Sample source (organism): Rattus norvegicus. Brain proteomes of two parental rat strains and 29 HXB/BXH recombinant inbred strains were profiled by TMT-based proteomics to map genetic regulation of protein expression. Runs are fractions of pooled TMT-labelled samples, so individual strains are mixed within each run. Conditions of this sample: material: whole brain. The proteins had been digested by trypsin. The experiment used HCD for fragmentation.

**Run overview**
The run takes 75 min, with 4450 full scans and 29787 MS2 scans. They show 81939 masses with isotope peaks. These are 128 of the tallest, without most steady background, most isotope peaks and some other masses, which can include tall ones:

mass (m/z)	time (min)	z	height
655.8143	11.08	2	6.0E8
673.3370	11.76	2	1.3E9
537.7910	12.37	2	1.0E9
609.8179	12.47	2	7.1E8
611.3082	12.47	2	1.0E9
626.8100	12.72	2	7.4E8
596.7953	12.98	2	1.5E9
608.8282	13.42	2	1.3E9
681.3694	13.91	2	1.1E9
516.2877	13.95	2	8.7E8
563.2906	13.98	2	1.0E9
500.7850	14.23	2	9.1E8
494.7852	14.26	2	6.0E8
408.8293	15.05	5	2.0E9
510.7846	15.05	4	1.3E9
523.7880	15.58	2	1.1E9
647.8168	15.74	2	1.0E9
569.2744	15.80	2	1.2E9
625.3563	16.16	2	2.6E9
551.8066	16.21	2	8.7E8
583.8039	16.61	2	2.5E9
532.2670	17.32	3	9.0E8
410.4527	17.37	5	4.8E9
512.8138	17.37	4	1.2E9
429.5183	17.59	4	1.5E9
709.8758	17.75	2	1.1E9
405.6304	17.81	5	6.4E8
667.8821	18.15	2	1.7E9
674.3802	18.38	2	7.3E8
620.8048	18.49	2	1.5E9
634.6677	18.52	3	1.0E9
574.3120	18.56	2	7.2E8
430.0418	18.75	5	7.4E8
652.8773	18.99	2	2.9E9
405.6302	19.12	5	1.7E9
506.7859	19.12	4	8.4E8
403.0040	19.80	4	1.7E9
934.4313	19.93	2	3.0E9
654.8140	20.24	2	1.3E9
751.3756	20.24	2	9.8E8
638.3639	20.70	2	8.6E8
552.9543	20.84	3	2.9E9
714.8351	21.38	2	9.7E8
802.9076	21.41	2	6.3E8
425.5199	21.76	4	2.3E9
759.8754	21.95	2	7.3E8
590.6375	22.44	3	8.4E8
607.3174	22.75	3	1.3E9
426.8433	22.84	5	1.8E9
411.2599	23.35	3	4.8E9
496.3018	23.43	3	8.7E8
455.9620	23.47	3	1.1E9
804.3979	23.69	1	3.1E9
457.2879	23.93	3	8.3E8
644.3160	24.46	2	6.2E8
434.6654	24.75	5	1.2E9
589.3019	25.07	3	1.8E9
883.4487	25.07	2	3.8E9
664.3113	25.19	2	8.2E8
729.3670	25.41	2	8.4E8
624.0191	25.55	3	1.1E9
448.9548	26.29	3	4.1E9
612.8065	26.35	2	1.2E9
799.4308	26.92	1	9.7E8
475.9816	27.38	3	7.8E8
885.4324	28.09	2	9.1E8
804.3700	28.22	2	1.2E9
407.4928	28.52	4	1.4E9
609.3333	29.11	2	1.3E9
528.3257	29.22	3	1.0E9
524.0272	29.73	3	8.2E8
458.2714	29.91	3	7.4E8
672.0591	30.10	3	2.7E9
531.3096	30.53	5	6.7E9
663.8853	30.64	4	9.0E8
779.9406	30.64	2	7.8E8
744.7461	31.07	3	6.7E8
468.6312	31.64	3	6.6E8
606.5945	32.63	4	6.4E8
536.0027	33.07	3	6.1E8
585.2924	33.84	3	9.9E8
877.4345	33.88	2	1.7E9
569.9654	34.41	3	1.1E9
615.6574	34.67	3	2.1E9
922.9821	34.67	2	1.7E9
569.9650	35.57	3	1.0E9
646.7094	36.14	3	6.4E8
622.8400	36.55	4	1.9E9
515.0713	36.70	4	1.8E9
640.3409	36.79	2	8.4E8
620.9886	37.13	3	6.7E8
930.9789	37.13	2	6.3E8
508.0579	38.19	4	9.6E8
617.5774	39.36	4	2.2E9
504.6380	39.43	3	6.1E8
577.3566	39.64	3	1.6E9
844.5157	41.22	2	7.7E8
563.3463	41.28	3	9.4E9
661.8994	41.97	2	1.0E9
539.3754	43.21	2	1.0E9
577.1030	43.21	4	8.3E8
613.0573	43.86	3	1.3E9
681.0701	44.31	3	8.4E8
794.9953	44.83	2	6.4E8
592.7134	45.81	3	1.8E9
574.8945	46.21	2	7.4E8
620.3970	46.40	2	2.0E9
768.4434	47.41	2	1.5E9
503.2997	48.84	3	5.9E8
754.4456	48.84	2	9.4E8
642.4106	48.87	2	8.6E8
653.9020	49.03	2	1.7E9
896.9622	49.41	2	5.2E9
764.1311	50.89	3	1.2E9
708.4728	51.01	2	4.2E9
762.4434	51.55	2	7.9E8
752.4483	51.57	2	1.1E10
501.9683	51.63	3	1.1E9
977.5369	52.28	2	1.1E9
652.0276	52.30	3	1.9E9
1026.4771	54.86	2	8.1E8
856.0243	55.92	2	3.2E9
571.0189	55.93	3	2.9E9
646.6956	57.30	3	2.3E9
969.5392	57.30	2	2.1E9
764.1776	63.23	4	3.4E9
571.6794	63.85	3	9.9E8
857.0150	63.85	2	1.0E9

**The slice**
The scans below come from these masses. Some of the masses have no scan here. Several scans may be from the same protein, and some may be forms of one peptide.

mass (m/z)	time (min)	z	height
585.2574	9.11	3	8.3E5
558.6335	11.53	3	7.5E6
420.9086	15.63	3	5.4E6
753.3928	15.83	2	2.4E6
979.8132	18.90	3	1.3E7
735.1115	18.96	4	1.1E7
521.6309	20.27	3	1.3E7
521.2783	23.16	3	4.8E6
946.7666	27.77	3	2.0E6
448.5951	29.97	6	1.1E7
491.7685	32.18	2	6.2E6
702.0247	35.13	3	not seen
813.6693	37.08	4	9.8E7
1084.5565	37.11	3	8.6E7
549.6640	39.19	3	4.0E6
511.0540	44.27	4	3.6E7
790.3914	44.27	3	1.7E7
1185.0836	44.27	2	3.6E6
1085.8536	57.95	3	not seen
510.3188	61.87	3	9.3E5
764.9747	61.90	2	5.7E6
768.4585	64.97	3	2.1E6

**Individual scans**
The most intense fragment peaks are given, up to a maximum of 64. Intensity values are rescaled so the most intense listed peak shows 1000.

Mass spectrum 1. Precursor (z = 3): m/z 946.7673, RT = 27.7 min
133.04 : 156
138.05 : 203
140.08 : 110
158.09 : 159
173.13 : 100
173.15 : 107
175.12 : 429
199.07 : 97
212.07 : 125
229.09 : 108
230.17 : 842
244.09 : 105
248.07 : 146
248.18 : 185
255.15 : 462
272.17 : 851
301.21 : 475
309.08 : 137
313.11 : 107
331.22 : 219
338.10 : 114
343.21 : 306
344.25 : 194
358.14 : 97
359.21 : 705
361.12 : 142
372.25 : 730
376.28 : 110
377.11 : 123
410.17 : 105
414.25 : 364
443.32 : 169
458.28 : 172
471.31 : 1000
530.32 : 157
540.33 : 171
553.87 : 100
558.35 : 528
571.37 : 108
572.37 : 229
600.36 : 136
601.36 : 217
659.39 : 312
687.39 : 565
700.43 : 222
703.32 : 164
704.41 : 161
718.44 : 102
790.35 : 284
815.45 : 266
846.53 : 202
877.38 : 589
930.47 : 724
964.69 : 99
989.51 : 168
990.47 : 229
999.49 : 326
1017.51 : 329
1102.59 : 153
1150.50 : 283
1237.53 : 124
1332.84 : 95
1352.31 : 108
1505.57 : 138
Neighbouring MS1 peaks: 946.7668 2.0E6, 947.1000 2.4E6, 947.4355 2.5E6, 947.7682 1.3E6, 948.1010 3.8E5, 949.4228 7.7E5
What each peak is: {"b3": 471.31, "y2": 272.17, "intact tag": 230.17, "b2": 372.25, "b7": 930.47, "y8": 877.38, "b5": 687.39, "b4": 558.35, "b1": 301.21, "y2-NH3": 255.15, "y1": 175.12, "y4": 414.25, "b8": 1017.51, "b8-H2O": 999.49, "a5": 659.39, "y3": 343.21, "y7": 790.35, "y10": 1150.50, "b6": 815.45, "y9": 990.47, "a2": 344.25, "b4-H2O": 540.33, "a3": 443.32, "a8": 989.51, "y6": 703.32, "y1-NH3": 158.09, "immonium C(cam)": 133.04, "internal SC[Carbamidomethyl]": 248.07, "internal C[Carbamidomethyl]EA": 361.12, "y11": 1237.53, "internal ESC[Carbamidomethyl]": 377.11, "internal NN": 229.09, "internal QD": 244.09, "internal NNE": 358.14}
Likeliest peptide: [TMT6plex]-AAVSEQDSLNNNESC[Carbamidomethyl]LSSC[Carbamidomethyl]EAAPR
Est. probability: 99%
From: Consortin, connexin sorting protein (Cnst, A0A8I5ZKG8)

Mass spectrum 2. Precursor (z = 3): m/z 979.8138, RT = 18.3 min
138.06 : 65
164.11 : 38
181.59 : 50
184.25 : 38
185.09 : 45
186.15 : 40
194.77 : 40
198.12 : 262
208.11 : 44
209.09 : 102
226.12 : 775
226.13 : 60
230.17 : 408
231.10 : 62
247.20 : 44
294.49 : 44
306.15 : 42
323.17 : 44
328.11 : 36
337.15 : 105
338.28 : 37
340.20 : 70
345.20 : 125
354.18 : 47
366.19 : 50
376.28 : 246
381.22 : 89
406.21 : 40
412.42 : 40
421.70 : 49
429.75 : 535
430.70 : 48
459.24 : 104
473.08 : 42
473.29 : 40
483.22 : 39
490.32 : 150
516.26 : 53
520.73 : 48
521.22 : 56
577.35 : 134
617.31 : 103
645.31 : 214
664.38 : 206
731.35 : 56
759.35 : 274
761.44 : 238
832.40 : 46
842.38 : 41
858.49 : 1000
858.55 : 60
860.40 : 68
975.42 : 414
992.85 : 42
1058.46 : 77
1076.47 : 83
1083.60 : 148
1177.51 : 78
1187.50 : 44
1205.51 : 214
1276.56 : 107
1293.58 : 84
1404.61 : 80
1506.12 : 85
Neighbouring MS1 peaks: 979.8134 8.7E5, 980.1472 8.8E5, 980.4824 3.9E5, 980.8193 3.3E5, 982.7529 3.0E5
What each peak is: {"y6": 858.49, "internal QP": 226.12, "y6²⁺": 429.75, "b8": 975.42, "intact tag": 230.17, "b6": 759.35, "internal QP-CO": 198.12, "y1": 376.28, "y5": 761.44, "b5": 645.31, "b10": 1205.51, "y4": 664.38, "y2": 490.32, "y8": 1083.60, "y3": 577.35, "b1": 345.20, "b11": 1276.56, "b3": 459.24, "a5": 617.31, "y5²⁺": 381.22, "b9": 1076.47, "b12": 1404.61, "a10": 1177.51, "b9-H2O": 1058.46, "b7": 860.40, "internal TE": 231.10, "a6": 731.35, "b4": 516.26, "internal QPQ": 354.18, "a7": 832.40, "internal PS": 185.09, "b10-H2O": 1187.50, "internal PQP": 323.17, "y2-NH3": 473.29, "internal PPSSN": 483.22}
Likeliest peptide: [TMT6plex]-DGGGENTDTEAQPQPQPQPPSSNK[TMT6plex]
Est. probability: 99%
From: Serine/threonine-protein phosphatase 2A 56 kDa regulatory subunit (Ppp2r5d, A0A8I6A6K6)

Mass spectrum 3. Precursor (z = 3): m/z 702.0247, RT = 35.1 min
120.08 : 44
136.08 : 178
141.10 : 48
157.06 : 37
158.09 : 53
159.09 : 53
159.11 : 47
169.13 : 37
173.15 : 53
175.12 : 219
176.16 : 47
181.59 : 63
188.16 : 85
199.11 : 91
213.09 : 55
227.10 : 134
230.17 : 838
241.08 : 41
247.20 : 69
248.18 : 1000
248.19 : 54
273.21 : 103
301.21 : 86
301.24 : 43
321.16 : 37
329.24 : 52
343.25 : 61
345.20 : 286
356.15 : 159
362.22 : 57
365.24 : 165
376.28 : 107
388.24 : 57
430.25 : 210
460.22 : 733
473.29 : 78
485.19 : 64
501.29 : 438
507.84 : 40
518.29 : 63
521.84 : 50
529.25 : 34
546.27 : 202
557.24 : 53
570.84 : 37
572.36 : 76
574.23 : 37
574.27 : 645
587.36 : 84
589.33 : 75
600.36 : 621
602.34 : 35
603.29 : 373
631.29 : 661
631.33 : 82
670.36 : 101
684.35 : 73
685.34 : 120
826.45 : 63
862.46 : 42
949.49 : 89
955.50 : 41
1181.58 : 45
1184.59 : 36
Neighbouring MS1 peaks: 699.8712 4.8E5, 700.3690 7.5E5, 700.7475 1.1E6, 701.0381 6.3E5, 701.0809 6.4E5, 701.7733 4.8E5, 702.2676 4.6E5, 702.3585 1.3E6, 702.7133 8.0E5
What each peak is: {"intact tag": 230.17, "b4": 600.36, "b3": 501.29, "y1": 175.12, "b2": 430.25, "internal PEE": 356.15, "a1": 273.21, "y9": 949.49, "b1": 301.21, "a3": 473.29, "a4": 572.36, "y5": 589.33, "internal PEEE": 485.19, "y4": 518.29, "b6": 826.45, "y1-NH3": 158.09, "y8": 862.46, "b7": 955.50}
Likeliest peptide: [TMT6plex]-AEAVPEEEASSSVATLER
Est. probability: 99%
From: Neurabin-2 (Ppp1r9b, O35274)

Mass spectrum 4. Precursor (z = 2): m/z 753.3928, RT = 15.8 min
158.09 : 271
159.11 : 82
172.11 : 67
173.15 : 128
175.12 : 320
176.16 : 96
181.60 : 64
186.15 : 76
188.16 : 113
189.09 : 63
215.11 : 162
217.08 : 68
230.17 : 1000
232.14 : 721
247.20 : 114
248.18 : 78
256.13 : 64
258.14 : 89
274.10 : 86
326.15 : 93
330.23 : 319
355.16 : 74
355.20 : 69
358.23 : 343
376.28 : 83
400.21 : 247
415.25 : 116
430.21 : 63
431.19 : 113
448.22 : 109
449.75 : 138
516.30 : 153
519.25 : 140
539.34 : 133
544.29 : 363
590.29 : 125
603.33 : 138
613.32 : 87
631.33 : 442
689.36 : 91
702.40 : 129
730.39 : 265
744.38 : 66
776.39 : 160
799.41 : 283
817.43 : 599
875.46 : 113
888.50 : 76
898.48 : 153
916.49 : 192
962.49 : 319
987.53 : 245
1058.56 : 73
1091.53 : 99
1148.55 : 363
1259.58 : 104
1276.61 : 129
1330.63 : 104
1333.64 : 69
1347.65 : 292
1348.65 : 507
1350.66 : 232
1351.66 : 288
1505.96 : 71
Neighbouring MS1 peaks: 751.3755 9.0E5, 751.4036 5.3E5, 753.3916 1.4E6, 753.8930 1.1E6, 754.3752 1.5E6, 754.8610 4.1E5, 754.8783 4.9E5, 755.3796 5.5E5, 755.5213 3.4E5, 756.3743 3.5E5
What each peak is: {"intact tag": 230.17, "y2": 232.14, "b6": 817.43, "b4": 631.33, "b3": 544.29, "y12": 1148.55, "b1": 358.23, "y1": 175.12, "y10": 962.49, "a1": 330.23, "b6-H2O": 799.41, "y1-NH3": 158.09, "b5": 730.39, "b8": 987.53, "b7": 916.49, "y2-NH3": 215.11, "y8": 776.39, "a3": 516.30, "b7-H2O": 898.48, "y5": 519.25, "a4": 603.33, "a5": 702.40, "y6": 590.29, "b2": 415.25, "y9": 875.46, "y4-NH3": 431.19, "y4": 448.22, "y11": 1091.53, "y7": 689.36, "internal SVA": 258.14, "b4-H2O": 613.32, "internal GES": 274.10, "a7": 888.50, "b9": 1058.56, "internal ES": 217.08, "precursor-H2O²⁺": 744.38, "y4-H2O": 430.21, "internal ES-CO": 189.09}
Likeliest peptide: [TMT6plex]-QGESVSVAASEGR
Est. probability: 99%
From: Lipopolysaccharide-responsive and beige-like anchor protein (Lrba, A0A0G2JYR4)

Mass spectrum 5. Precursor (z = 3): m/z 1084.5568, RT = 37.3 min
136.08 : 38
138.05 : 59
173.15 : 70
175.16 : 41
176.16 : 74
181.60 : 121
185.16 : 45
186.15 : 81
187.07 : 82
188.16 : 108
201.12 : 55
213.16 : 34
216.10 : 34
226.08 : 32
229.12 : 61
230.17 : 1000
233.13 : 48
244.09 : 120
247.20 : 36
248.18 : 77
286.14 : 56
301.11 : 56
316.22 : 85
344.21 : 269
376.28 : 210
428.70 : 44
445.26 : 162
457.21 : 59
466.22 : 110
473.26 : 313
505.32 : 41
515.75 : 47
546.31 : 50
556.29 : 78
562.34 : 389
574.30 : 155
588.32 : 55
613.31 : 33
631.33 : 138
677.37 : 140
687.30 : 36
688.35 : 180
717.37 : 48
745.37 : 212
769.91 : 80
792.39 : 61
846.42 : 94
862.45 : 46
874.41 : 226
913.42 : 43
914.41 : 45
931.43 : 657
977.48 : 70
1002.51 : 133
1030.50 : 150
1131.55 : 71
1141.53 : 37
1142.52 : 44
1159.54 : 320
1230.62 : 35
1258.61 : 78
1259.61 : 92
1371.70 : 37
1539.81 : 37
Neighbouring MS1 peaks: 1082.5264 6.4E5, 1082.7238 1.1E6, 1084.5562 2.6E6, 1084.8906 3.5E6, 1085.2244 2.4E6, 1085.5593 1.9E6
What each peak is: {"intact tag": 230.17, "b8": 931.43, "y3": 562.34, "b10": 1159.54, "b2": 473.26, "b1": 344.21, "b7": 874.41, "b6": 745.37, "y1": 376.28, "b5": 688.35, "a2": 445.26, "b3": 574.30, "b9": 1030.50, "y4": 677.37, "b4": 631.33, "a9": 1002.51, "internal NE": 244.09, "a7": 846.42, "b11 13C": 1259.61, "a1": 316.22, "internal GE": 187.07, "y9²⁺": 769.91, "b3-H2O": 556.29, "b11": 1258.61, "a10": 1131.55, "internal PYEK[TMT6plex]DD": 977.48, "internal VE": 229.12, "y5": 792.39, "internal GGGE": 301.11, "internal EGV": 286.14, "internal K[TMT6plex]DD": 588.32, "internal VE-CO": 201.12, "a3": 546.31, "internal PYEK[TMT6plex]D": 862.45, "internal VL-CO": 185.16, "b8-NH3": 914.41, "b10-NH3": 1142.52, "b8-H2O": 913.42, "y2": 505.32, "immonium Y": 136.08, "b12": 1371.70, "b10-H2O": 1141.53, "a11": 1230.62, "internal TGG": 216.10, "internal VL": 213.16, "b4-H2O": 613.31, "internal NE-H2O": 226.08}
Likeliest peptide: [TMT6plex]-NETGGGEGVEVLVNEPYEK[TMT6plex]DDGEK[TMT6plex]
Est. probability: 99%
From: Phosphatidylinositol transfer protein alpha isoform (Pitpna, P16446)

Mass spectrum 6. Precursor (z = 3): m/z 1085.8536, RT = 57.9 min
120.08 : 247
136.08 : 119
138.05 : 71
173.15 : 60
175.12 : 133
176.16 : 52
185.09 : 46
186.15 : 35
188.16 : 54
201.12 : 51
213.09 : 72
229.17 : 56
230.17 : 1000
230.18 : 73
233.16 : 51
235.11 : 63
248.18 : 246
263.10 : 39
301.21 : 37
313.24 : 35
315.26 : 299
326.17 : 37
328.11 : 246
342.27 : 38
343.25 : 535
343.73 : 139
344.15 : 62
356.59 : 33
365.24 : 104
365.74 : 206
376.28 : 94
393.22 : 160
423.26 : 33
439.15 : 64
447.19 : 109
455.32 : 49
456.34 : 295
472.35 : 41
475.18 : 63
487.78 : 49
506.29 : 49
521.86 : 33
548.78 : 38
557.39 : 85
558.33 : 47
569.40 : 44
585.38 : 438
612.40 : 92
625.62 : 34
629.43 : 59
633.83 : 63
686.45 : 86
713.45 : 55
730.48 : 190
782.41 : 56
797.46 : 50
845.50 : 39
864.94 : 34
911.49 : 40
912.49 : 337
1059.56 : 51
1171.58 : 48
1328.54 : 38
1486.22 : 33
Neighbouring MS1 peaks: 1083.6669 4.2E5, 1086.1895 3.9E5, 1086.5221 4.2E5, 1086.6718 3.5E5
What each peak is: {"intact tag": 230.17, "b1": 343.25, "b3": 585.38, "b6": 912.49, "a1": 315.26, "b2": 456.34, "immonium F": 120.08, "internal PDD": 328.11, "y4²⁺": 365.74, "y4": 730.48, "y1": 175.12, "immonium Y": 136.08, "y3-NH3": 612.40, "a3": 557.39, "internal PD": 213.09, "internal PDDF": 475.18, "internal DF-CO": 235.11, "y8²⁺": 633.83, "internal LDD": 344.15, "y3": 629.43, "y4-NH3": 713.45, "b7": 1059.56, "b5": 797.46, "y6²⁺": 487.78, "internal PK[TMT6plex]": 455.32, "internal PD-CO": 185.09, "internal DF": 263.10, "y5": 845.50, "y5²⁺": 423.26}
Likeliest peptide: [TMT6plex]-ILEPDDFLDDLDDEDYEEDTPK[TMT6plex]R
Est. probability: 99%
From: Double PHD fingers 2 (Dpf2, A0ABK0LDI8)

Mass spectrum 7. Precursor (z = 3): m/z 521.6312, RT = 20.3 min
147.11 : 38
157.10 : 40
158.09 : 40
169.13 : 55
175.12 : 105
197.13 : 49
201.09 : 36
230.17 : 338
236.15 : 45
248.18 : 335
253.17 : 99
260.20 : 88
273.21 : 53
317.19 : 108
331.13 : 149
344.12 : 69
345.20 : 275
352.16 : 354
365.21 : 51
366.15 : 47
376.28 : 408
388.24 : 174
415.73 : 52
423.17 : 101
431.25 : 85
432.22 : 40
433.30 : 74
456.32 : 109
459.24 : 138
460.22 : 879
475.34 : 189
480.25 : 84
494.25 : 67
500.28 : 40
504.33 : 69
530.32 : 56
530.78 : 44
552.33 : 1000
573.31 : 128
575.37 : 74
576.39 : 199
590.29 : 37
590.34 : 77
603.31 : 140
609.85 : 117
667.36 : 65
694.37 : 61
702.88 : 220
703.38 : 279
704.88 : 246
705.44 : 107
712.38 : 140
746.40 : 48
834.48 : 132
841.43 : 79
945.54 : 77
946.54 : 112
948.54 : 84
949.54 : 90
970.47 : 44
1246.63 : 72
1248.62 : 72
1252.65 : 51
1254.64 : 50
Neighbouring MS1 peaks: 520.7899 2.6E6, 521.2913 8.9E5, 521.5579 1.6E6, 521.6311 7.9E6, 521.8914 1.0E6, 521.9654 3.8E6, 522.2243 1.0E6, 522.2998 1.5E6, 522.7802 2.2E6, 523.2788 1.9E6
What each peak is: {"y7²⁺": 552.33, "b2": 460.22, "y1": 376.28, "intact tag": 230.17, "b1": 345.20, "y3": 576.39, "y2": 475.34, "b4-NH3": 712.38, "y5": 834.48, "b3": 573.31, "y8²⁺": 609.85, "y4": 705.44, "b5-NH3": 841.43, "b6²⁺": 494.25, "b4²⁺": 365.21, "b6-NH3": 970.47}
Likeliest peptide: [TMT6plex]-DDLREETVK[TMT6plex]
Est. probability: 99%
From: LRR binding FLII interacting protein 1 (Lrrfip1, A0ABK0M8G1)

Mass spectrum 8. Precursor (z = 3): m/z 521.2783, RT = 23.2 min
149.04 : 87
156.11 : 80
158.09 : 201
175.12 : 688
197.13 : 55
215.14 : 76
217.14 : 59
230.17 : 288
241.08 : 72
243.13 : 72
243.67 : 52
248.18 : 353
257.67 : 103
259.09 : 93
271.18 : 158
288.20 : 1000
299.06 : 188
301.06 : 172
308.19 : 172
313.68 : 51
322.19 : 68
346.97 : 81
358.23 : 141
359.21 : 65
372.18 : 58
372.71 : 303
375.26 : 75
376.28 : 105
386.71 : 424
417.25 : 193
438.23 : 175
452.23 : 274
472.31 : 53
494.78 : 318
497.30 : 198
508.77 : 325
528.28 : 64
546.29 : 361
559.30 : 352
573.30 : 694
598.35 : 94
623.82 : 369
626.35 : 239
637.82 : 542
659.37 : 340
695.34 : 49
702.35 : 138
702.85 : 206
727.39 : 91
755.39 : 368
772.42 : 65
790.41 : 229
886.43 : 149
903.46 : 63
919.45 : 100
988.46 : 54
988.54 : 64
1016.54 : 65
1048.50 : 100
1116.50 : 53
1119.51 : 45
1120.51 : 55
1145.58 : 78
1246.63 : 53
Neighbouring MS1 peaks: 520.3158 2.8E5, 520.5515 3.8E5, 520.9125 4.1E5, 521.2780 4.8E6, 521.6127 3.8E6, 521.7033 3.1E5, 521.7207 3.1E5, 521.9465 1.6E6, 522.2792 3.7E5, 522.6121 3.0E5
What each peak is: {"y2": 288.20, "b7²⁺": 573.30, "y1": 175.12, "b8²⁺": 637.82, "b4²⁺": 386.71, "b4-NH3": 755.39, "y4": 546.29, "y5": 659.37, "b6²⁺": 508.77, "intact tag": 230.17, "b5²⁺": 452.23, "b3-NH3": 626.35, "y6": 790.41, "y1-NH3": 158.09, "b2-NH3": 497.30, "y3": 417.25, "y2-NH3": 271.18, "b5-NH3": 886.43, "b1": 358.23, "b2²⁺": 257.67, "y8": 1048.50, "y7": 919.45, "internal EE": 259.09, "b7": 1145.58, "internal LE-CO": 215.14, "internal EE-H2O": 241.08, "internal LE": 243.13, "b3²⁺": 322.19, "b6": 1016.54, "b4": 772.42, "y4-H2O": 528.28, "a6": 988.54, "b5": 903.46, "internal LEE": 372.18, "b3-NH3²⁺": 313.68}
Likeliest peptide: [TMT6plex]-QREEMLEEIR
Est. probability: 99%
From: LRR binding FLII interacting protein 1 (Lrrfip1, A0ABK0M8G1)

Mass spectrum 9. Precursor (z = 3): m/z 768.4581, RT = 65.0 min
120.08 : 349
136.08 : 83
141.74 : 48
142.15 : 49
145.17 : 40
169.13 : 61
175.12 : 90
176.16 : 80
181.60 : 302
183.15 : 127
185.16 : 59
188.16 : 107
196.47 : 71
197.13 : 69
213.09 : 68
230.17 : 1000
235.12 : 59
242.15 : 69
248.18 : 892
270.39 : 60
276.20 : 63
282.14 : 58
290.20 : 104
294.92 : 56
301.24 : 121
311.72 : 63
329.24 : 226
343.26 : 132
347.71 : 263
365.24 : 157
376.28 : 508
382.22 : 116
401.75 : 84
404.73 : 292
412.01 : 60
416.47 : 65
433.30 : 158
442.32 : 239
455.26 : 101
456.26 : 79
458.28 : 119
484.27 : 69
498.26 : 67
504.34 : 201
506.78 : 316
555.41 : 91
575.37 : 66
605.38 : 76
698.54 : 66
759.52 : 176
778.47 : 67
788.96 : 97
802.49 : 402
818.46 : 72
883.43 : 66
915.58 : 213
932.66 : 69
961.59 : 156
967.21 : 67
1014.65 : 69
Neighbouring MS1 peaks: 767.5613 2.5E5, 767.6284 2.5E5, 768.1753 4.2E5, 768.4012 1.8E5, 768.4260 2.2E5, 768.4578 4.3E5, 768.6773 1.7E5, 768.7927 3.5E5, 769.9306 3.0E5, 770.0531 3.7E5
What each peak is: {"intact tag": 230.17, "y1": 376.28, "b6": 802.49, "b7": 915.58, "y3": 504.34, "y2": 433.30, "y6": 818.46, "b8": 1014.65, "y4": 575.37}
Likeliest peptide: [TMT6plex]-SLTTLGLVISSLADQAAGK[TMT6plex]
Est. probability: 90%
From: Kinesin family member 13A (Kif13a, A0ABK0LCV2)

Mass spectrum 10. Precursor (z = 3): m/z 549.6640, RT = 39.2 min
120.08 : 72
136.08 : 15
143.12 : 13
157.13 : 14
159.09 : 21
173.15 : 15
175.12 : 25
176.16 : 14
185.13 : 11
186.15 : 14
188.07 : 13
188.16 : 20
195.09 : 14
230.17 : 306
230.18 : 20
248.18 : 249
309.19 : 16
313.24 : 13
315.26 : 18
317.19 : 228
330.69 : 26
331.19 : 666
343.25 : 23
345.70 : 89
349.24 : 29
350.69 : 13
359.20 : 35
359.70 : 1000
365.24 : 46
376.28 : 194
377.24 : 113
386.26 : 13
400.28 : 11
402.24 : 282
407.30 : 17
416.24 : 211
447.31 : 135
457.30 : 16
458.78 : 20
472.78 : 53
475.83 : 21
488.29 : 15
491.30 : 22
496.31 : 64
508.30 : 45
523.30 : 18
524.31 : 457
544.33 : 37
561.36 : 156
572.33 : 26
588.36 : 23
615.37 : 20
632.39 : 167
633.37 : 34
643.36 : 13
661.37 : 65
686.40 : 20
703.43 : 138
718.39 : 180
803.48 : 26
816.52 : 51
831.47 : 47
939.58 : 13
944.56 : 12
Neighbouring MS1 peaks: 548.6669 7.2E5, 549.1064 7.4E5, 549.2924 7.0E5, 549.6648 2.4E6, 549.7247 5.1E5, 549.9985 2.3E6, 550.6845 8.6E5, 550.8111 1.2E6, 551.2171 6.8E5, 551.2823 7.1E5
What each peak is: {"b4²⁺": 359.70, "b3²⁺": 331.19, "b2": 524.31, "intact tag": 230.17, "b5²⁺": 416.24, "y1": 376.28, "b4": 718.39, "y4": 632.39, "y3": 561.36, "y5": 703.43, "y2": 447.31, "b1": 377.24, "immonium F": 120.08, "b3": 661.37, "a2": 496.31, "b6²⁺": 472.78, "y6": 816.52, "b5": 831.47, "b7²⁺": 508.30, "y3-NH3": 544.33, "a3": 633.37, "a1": 349.24, "a5": 803.48, "y5-NH3": 686.40, "y4-NH3": 615.37, "internal LA-CO": 157.13, "internal HG": 195.09, "b4-H2O²⁺": 350.69, "b3-H2O": 643.36, "b6": 944.56, "internal LA": 185.13}
Likeliest peptide: [TMT6plex]-FFHGLLAANAK[TMT6plex]
Est. probability: 99%
From: Histamine N-methyltransferase (Hnmt, Q01984)

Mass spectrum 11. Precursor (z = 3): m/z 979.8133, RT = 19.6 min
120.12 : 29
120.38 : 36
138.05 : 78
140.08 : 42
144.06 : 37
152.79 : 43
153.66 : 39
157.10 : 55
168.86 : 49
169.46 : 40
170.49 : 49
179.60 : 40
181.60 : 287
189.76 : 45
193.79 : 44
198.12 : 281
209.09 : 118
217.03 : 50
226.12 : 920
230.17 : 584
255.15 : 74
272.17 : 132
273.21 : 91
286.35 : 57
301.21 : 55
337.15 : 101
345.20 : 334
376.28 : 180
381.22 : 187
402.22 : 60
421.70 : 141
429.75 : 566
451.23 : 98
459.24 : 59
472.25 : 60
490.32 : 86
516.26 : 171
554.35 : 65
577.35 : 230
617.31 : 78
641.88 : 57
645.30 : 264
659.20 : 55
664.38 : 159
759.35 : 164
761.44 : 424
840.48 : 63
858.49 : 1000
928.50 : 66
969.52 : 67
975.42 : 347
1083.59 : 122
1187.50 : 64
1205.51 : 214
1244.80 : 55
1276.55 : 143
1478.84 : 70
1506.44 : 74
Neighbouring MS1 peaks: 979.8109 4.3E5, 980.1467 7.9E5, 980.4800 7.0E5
The same precursor as scan 2. The peaks in common include scan 2's y2, y3, y4, y5, y5²⁺, y6, y6²⁺ and y8.
What each peak is: {"y6": 858.49, "internal QP": 226.12, "intact tag": 230.17, "y6²⁺": 429.75, "y5": 761.44, "b8": 975.42, "b1": 345.20, "internal QP-CO": 198.12, "b5": 645.30, "y3": 577.35, "b10": 1205.51, "y5²⁺": 381.22, "y1": 376.28, "b4": 516.26, "b6": 759.35, "y4": 664.38, "b11": 1276.55, "y8": 1083.59, "internal QPQP": 451.23, "y2": 490.32, "a5": 617.31, "y7-NH3": 969.52, "b10-H2O": 1187.50, "y6-H2O": 840.48, "b2": 402.22, "b3": 459.24}
Likeliest peptide: [TMT6plex]-DGGGENTDTEAQPQPQPQPPSSNK[TMT6plex]
Est. probability: 99%
From: Serine/threonine-protein phosphatase 2A 56 kDa regulatory subunit (Ppp2r5d, A0A8I6A6K6)

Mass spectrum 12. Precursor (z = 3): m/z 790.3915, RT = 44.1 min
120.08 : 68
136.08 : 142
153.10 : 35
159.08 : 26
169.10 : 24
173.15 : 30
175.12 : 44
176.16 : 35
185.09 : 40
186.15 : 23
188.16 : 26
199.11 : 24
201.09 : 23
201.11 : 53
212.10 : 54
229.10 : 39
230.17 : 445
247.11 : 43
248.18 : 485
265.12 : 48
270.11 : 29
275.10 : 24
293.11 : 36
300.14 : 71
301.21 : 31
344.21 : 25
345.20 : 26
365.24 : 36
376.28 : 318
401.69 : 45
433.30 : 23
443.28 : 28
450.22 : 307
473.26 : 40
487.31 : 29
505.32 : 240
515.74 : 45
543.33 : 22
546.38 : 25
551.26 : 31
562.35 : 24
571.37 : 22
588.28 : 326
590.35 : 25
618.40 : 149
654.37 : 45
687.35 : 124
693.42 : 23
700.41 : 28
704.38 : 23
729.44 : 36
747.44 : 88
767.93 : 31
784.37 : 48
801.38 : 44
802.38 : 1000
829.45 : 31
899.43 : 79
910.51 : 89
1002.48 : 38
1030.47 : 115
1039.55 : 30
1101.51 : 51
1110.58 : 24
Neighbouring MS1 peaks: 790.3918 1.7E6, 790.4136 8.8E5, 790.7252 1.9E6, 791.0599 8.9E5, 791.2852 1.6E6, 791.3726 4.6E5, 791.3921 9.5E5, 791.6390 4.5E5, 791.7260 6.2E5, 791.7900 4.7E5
What each peak is: {"b5": 802.38, "intact tag": 230.17, "b3": 588.28, "y1": 376.28, "y2": 505.32, "y3": 618.40, "immonium Y": 136.08, "b4": 687.35, "b7": 1030.47, "y5": 910.51, "y4": 747.44, "b6": 899.43, "internal PMA": 300.14, "internal PM-CO": 201.11, "b8": 1101.51, "internal EY-CO": 265.12, "b5-H2O": 784.37, "b2": 473.26, "internal PM": 229.10, "a7": 1002.48, "y4-H2O": 729.44, "internal EY": 293.11, "y6": 1039.55, "y2-H2O": 487.31, "internal AS": 159.08, "b1": 344.21, "y7": 1110.58, "internal EY-H2O": 275.10, "internal AE": 201.09}
Likeliest peptide: [TMT6plex]-NEDVDPMAASAEYELEK[TMT6plex]
Est. probability: 99%
From: Neurabin-2 (Ppp1r9b, O35274)

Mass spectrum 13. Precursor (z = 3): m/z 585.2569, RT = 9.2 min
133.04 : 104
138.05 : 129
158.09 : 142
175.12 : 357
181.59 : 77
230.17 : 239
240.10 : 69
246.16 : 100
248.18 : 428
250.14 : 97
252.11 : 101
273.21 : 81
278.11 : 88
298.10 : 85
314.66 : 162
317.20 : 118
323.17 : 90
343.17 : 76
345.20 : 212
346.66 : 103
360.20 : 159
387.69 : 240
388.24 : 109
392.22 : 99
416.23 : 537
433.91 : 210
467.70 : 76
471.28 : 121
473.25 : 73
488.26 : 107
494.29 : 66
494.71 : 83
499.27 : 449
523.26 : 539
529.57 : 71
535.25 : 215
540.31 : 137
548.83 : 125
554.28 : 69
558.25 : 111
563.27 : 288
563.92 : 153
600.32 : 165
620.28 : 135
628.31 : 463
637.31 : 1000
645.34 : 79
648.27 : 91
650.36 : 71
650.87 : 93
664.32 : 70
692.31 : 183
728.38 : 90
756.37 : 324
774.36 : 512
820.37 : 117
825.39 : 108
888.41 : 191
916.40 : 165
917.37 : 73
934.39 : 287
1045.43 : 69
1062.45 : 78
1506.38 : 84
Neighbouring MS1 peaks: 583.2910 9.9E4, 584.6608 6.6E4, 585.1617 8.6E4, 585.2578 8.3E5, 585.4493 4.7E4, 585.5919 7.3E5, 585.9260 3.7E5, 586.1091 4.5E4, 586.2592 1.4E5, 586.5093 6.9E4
What each peak is: {"y5": 637.31, "y4": 523.26, "b2": 416.23, "y6": 774.36, "b4-CH4SO": 628.31, "b3-CH4SO": 499.27, "y1": 175.12, "b5-CH4SO": 756.37, "b3": 563.27, "y7": 934.39, "y6²⁺": 387.69, "intact tag": 230.17, "b1": 345.20, "b4": 692.31, "b6-CH4SO": 916.40, "y3": 360.20, "precursor-CH4SO³⁺": 563.92, "y1-NH3": 158.09, "y5-NH3": 620.28, "a1": 317.20, "b5": 820.37, "a2": 388.24, "immonium C(cam)": 133.04, "internal HN": 252.11, "y2": 246.16, "internal NY": 278.11, "internal C[Carbamidomethyl]H": 298.10, "y8": 1062.45, "y3-NH3": 343.17, "y7²⁺": 467.70, "y7-NH3": 917.37, "a4": 664.32, "y8-NH3": 1045.43}
Likeliest peptide: [TMT6plex]-DAM[Oxidation]EQC[Carbamidomethyl]HNYNAR
Est. probability: 99%
From: Double PHD fingers 2 (Dpf2, A0ABK0LDI8)

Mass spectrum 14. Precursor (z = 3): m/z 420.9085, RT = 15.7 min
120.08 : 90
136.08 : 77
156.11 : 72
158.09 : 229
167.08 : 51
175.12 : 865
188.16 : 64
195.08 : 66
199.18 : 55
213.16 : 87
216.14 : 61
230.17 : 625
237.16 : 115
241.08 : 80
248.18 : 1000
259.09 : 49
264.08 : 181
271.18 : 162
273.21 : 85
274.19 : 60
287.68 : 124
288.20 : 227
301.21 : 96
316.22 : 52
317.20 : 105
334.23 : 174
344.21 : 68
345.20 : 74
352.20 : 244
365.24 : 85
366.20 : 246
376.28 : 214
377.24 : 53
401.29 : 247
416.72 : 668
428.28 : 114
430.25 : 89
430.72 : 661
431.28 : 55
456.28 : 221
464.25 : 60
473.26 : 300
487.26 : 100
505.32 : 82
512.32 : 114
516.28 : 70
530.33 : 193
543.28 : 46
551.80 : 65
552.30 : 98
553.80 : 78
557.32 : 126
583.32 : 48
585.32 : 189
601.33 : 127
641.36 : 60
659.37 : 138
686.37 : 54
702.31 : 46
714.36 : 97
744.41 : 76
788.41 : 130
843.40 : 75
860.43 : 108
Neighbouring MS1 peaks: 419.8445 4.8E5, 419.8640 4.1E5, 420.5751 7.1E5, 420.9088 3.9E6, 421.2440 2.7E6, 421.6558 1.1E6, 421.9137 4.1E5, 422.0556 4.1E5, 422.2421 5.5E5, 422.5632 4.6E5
What each peak is: {"y1": 175.12, "b5²⁺": 430.72, "intact tag": 230.17, "y3": 401.29, "b4²⁺": 366.20, "y1-NH3": 158.09, "y2": 288.20, "b2-NH3": 456.28, "y4": 530.33, "b3-NH3": 585.32, "y2-NH3": 271.18, "y5": 659.37, "y6": 788.41, "b2²⁺": 237.16, "y4-H2O": 512.32, "b5": 860.43, "b1": 317.20, "b6²⁺": 487.26, "b4-NH3": 714.36, "internal EE-H2O": 241.08, "b5-NH3": 843.40, "y5-H2O": 641.36, "y7-NH3²⁺": 464.25, "internal EE": 259.09}
Likeliest peptide: [TMT6plex]-SREEELLR
Est. probability: 99%
From: dipeptidyl-peptidase IV (Dpp9, A0A8I6GBE0)

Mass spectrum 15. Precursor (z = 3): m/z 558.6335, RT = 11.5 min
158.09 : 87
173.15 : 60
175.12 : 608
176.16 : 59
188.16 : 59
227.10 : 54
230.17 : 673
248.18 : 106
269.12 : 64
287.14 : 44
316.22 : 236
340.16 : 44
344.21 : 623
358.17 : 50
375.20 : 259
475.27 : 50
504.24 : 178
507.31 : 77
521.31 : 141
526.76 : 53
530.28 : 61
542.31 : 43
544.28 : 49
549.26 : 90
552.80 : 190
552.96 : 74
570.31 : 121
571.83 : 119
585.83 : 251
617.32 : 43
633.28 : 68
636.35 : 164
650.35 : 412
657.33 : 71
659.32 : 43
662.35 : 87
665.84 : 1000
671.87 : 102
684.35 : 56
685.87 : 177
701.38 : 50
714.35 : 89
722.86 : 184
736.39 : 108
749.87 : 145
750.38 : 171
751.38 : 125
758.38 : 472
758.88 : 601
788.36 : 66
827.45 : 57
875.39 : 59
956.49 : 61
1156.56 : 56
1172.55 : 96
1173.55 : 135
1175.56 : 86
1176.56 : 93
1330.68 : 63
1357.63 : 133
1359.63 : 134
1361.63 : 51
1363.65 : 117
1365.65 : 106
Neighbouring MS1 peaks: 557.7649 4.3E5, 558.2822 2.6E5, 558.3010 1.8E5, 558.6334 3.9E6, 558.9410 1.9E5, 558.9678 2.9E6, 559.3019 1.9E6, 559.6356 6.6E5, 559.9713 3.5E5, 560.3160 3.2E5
What each peak is: {"y9²⁺": 665.84, "intact tag": 230.17, "b1": 344.21, "y1": 175.12, "b7²⁺": 650.35, "y3": 375.20, "b6²⁺": 585.83, "a1": 316.22, "y7²⁺": 552.80, "y4": 504.24, "b8²⁺": 685.87, "b5²⁺": 521.31, "b3": 570.31, "y1-NH3": 158.09, "precursor-NH3³⁺": 552.96, "y9-NH3²⁺": 657.33, "y5": 633.28, "y9": 1330.68, "internal PENK[TMT6plex]EE": 956.49, "internal PENK[TMT6plex]E": 827.45, "b4": 684.35, "internal PE": 227.10, "y3-NH3": 358.17, "y7-NH3²⁺": 544.28, "y2-NH3": 287.14, "a3": 542.31, "y8²⁺": 617.32}
Likeliest peptide: [TMT6plex]-NPENK[TMT6plex]EEAER
Est. probability: 99%
From: DnaJ homolog subfamily B member 6 (Dnajb6, Q6AYU3)

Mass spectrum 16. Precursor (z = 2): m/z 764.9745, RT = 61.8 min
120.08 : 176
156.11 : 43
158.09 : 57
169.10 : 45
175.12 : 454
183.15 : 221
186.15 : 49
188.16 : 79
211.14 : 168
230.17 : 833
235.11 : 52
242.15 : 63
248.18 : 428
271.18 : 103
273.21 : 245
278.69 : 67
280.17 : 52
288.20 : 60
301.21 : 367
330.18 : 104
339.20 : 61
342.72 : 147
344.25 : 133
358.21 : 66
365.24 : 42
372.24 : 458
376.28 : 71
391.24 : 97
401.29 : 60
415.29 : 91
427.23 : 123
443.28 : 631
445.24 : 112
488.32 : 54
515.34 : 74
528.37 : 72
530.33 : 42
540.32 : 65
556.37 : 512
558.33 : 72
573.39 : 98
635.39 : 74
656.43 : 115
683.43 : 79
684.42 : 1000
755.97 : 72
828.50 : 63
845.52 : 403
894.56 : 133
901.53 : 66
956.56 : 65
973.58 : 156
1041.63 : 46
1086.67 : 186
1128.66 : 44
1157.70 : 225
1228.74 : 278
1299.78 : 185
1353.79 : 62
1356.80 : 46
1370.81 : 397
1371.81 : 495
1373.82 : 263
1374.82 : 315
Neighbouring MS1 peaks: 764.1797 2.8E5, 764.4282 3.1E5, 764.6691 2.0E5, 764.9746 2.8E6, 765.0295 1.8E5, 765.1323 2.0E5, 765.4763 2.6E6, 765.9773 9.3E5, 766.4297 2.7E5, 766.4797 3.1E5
What each peak is: {"b5": 684.42, "intact tag": 230.17, "b3": 443.28, "b4": 556.37, "b2": 372.24, "y1": 175.12, "y7": 845.52, "b1": 301.21, "y11": 1228.74, "a1": 273.21, "y10": 1157.70, "internal PL-CO": 183.15, "y9": 1086.67, "immonium F": 120.08, "internal PL": 211.14, "y8": 973.58, "a2": 344.25, "b7": 894.56, "a5": 656.43, "internal PLFS": 445.24, "y2-NH3": 271.18, "a3": 415.29, "y5": 635.39, "precursor-H2O²⁺": 755.97, "internal PLFSL": 558.33, "a4": 528.37, "internal PLF": 358.21, "y8-NH3": 956.56, "internal LQ": 242.15, "y7-NH3": 828.50, "internal LQP": 339.20, "y3": 401.29, "y2": 288.20, "y1-NH3": 158.09, "y4": 488.32, "internal FS": 235.11, "b8": 1041.63, "b9": 1128.66}
Likeliest peptide: [TMT6plex]-AAALQPLFSLIR
Est. probability: 99%
From: Consortin, connexin sorting protein (Cnst, A0A8I5ZKG8)

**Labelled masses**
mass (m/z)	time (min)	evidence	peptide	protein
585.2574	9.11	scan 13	[TMT6plex]-DAM[Oxidation]EQC[Carbamidomethyl]HNYNAR	Dpf2
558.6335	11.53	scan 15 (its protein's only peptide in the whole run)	[TMT6plex]-NPENK[TMT6plex]EEAER	Dnajb6 (rests on one peptide)
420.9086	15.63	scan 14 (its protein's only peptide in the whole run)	[TMT6plex]-SREEELLR	Dpp9 (rests on one peptide)
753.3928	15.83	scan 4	[TMT6plex]-QGESVSVAASEGR	Lrba
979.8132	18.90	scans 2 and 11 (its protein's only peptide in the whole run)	[TMT6plex]-DGGGENTDTEAQPQPQPQPPSSNK[TMT6plex]	Ppp2r5d (rests on one peptide)
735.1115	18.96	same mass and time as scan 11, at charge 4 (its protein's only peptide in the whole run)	[TMT6plex]-DGGGENTDTEAQPQPQPQPPSSNK[TMT6plex]	Ppp2r5d (rests on one peptide)
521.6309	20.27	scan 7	[TMT6plex]-DDLREETVK[TMT6plex]	Lrrfip1
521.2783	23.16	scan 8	[TMT6plex]-QREEMLEEIR	Lrrfip1
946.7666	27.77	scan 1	[TMT6plex]-AAVSEQDSLNNNESC[Carbamidomethyl]LSSC[Carbamidomethyl]EAAPR	Cnst
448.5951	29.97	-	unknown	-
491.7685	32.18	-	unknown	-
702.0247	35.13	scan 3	[TMT6plex]-AEAVPEEEASSSVATLER	Ppp1r9b
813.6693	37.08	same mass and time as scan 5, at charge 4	[TMT6plex]-NETGGGEGVEVLVNEPYEK[TMT6plex]DDGEK[TMT6plex]	Pitpna
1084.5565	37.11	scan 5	[TMT6plex]-NETGGGEGVEVLVNEPYEK[TMT6plex]DDGEK[TMT6plex]	Pitpna
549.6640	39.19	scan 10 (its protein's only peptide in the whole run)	[TMT6plex]-FFHGLLAANAK[TMT6plex]	Hnmt (rests on one peptide)
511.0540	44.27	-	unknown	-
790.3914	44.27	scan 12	[TMT6plex]-NEDVDPMAASAEYELEK[TMT6plex]	Ppp1r9b
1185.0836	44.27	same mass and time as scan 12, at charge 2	[TMT6plex]-NEDVDPMAASAEYELEK[TMT6plex]	Ppp1r9b
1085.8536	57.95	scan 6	[TMT6plex]-ILEPDDFLDDLDDEDYEEDTPK[TMT6plex]R	Dpf2
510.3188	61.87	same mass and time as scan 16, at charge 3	[TMT6plex]-AAALQPLFSLIR	Cnst
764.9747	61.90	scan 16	[TMT6plex]-AAALQPLFSLIR	Cnst
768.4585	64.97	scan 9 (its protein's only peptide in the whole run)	[TMT6plex]-SLTTLGLVISSLADQAAGK[TMT6plex]	Kif13a (rests on one peptide)

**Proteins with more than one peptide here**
- Scans 1 and 16: 2 peptides of Consortin, connexin sorting protein (Cnst, A0A8I5ZKG8). These scans cover residues 144-167 and 236-247 of its 786 residues.
- Scans 3 and 12: 2 peptides of Neurabin-2 (Ppp1r9b, O35274). These scans cover residues 347-364 and 471-487 of its 817 residues.
- Scans 6 and 13: 2 peptides of Double PHD fingers 2 (Dpf2, A0ABK0LDI8). These scans cover residues 19-30 and 157-179 of its 405 residues.
- Scans 7 and 8: 2 peptides of LRR binding FLII interacting protein 1 (Lrrfip1, A0ABK0M8G1). These scans cover residues 419-428 and 473-481 of its 1032 residues.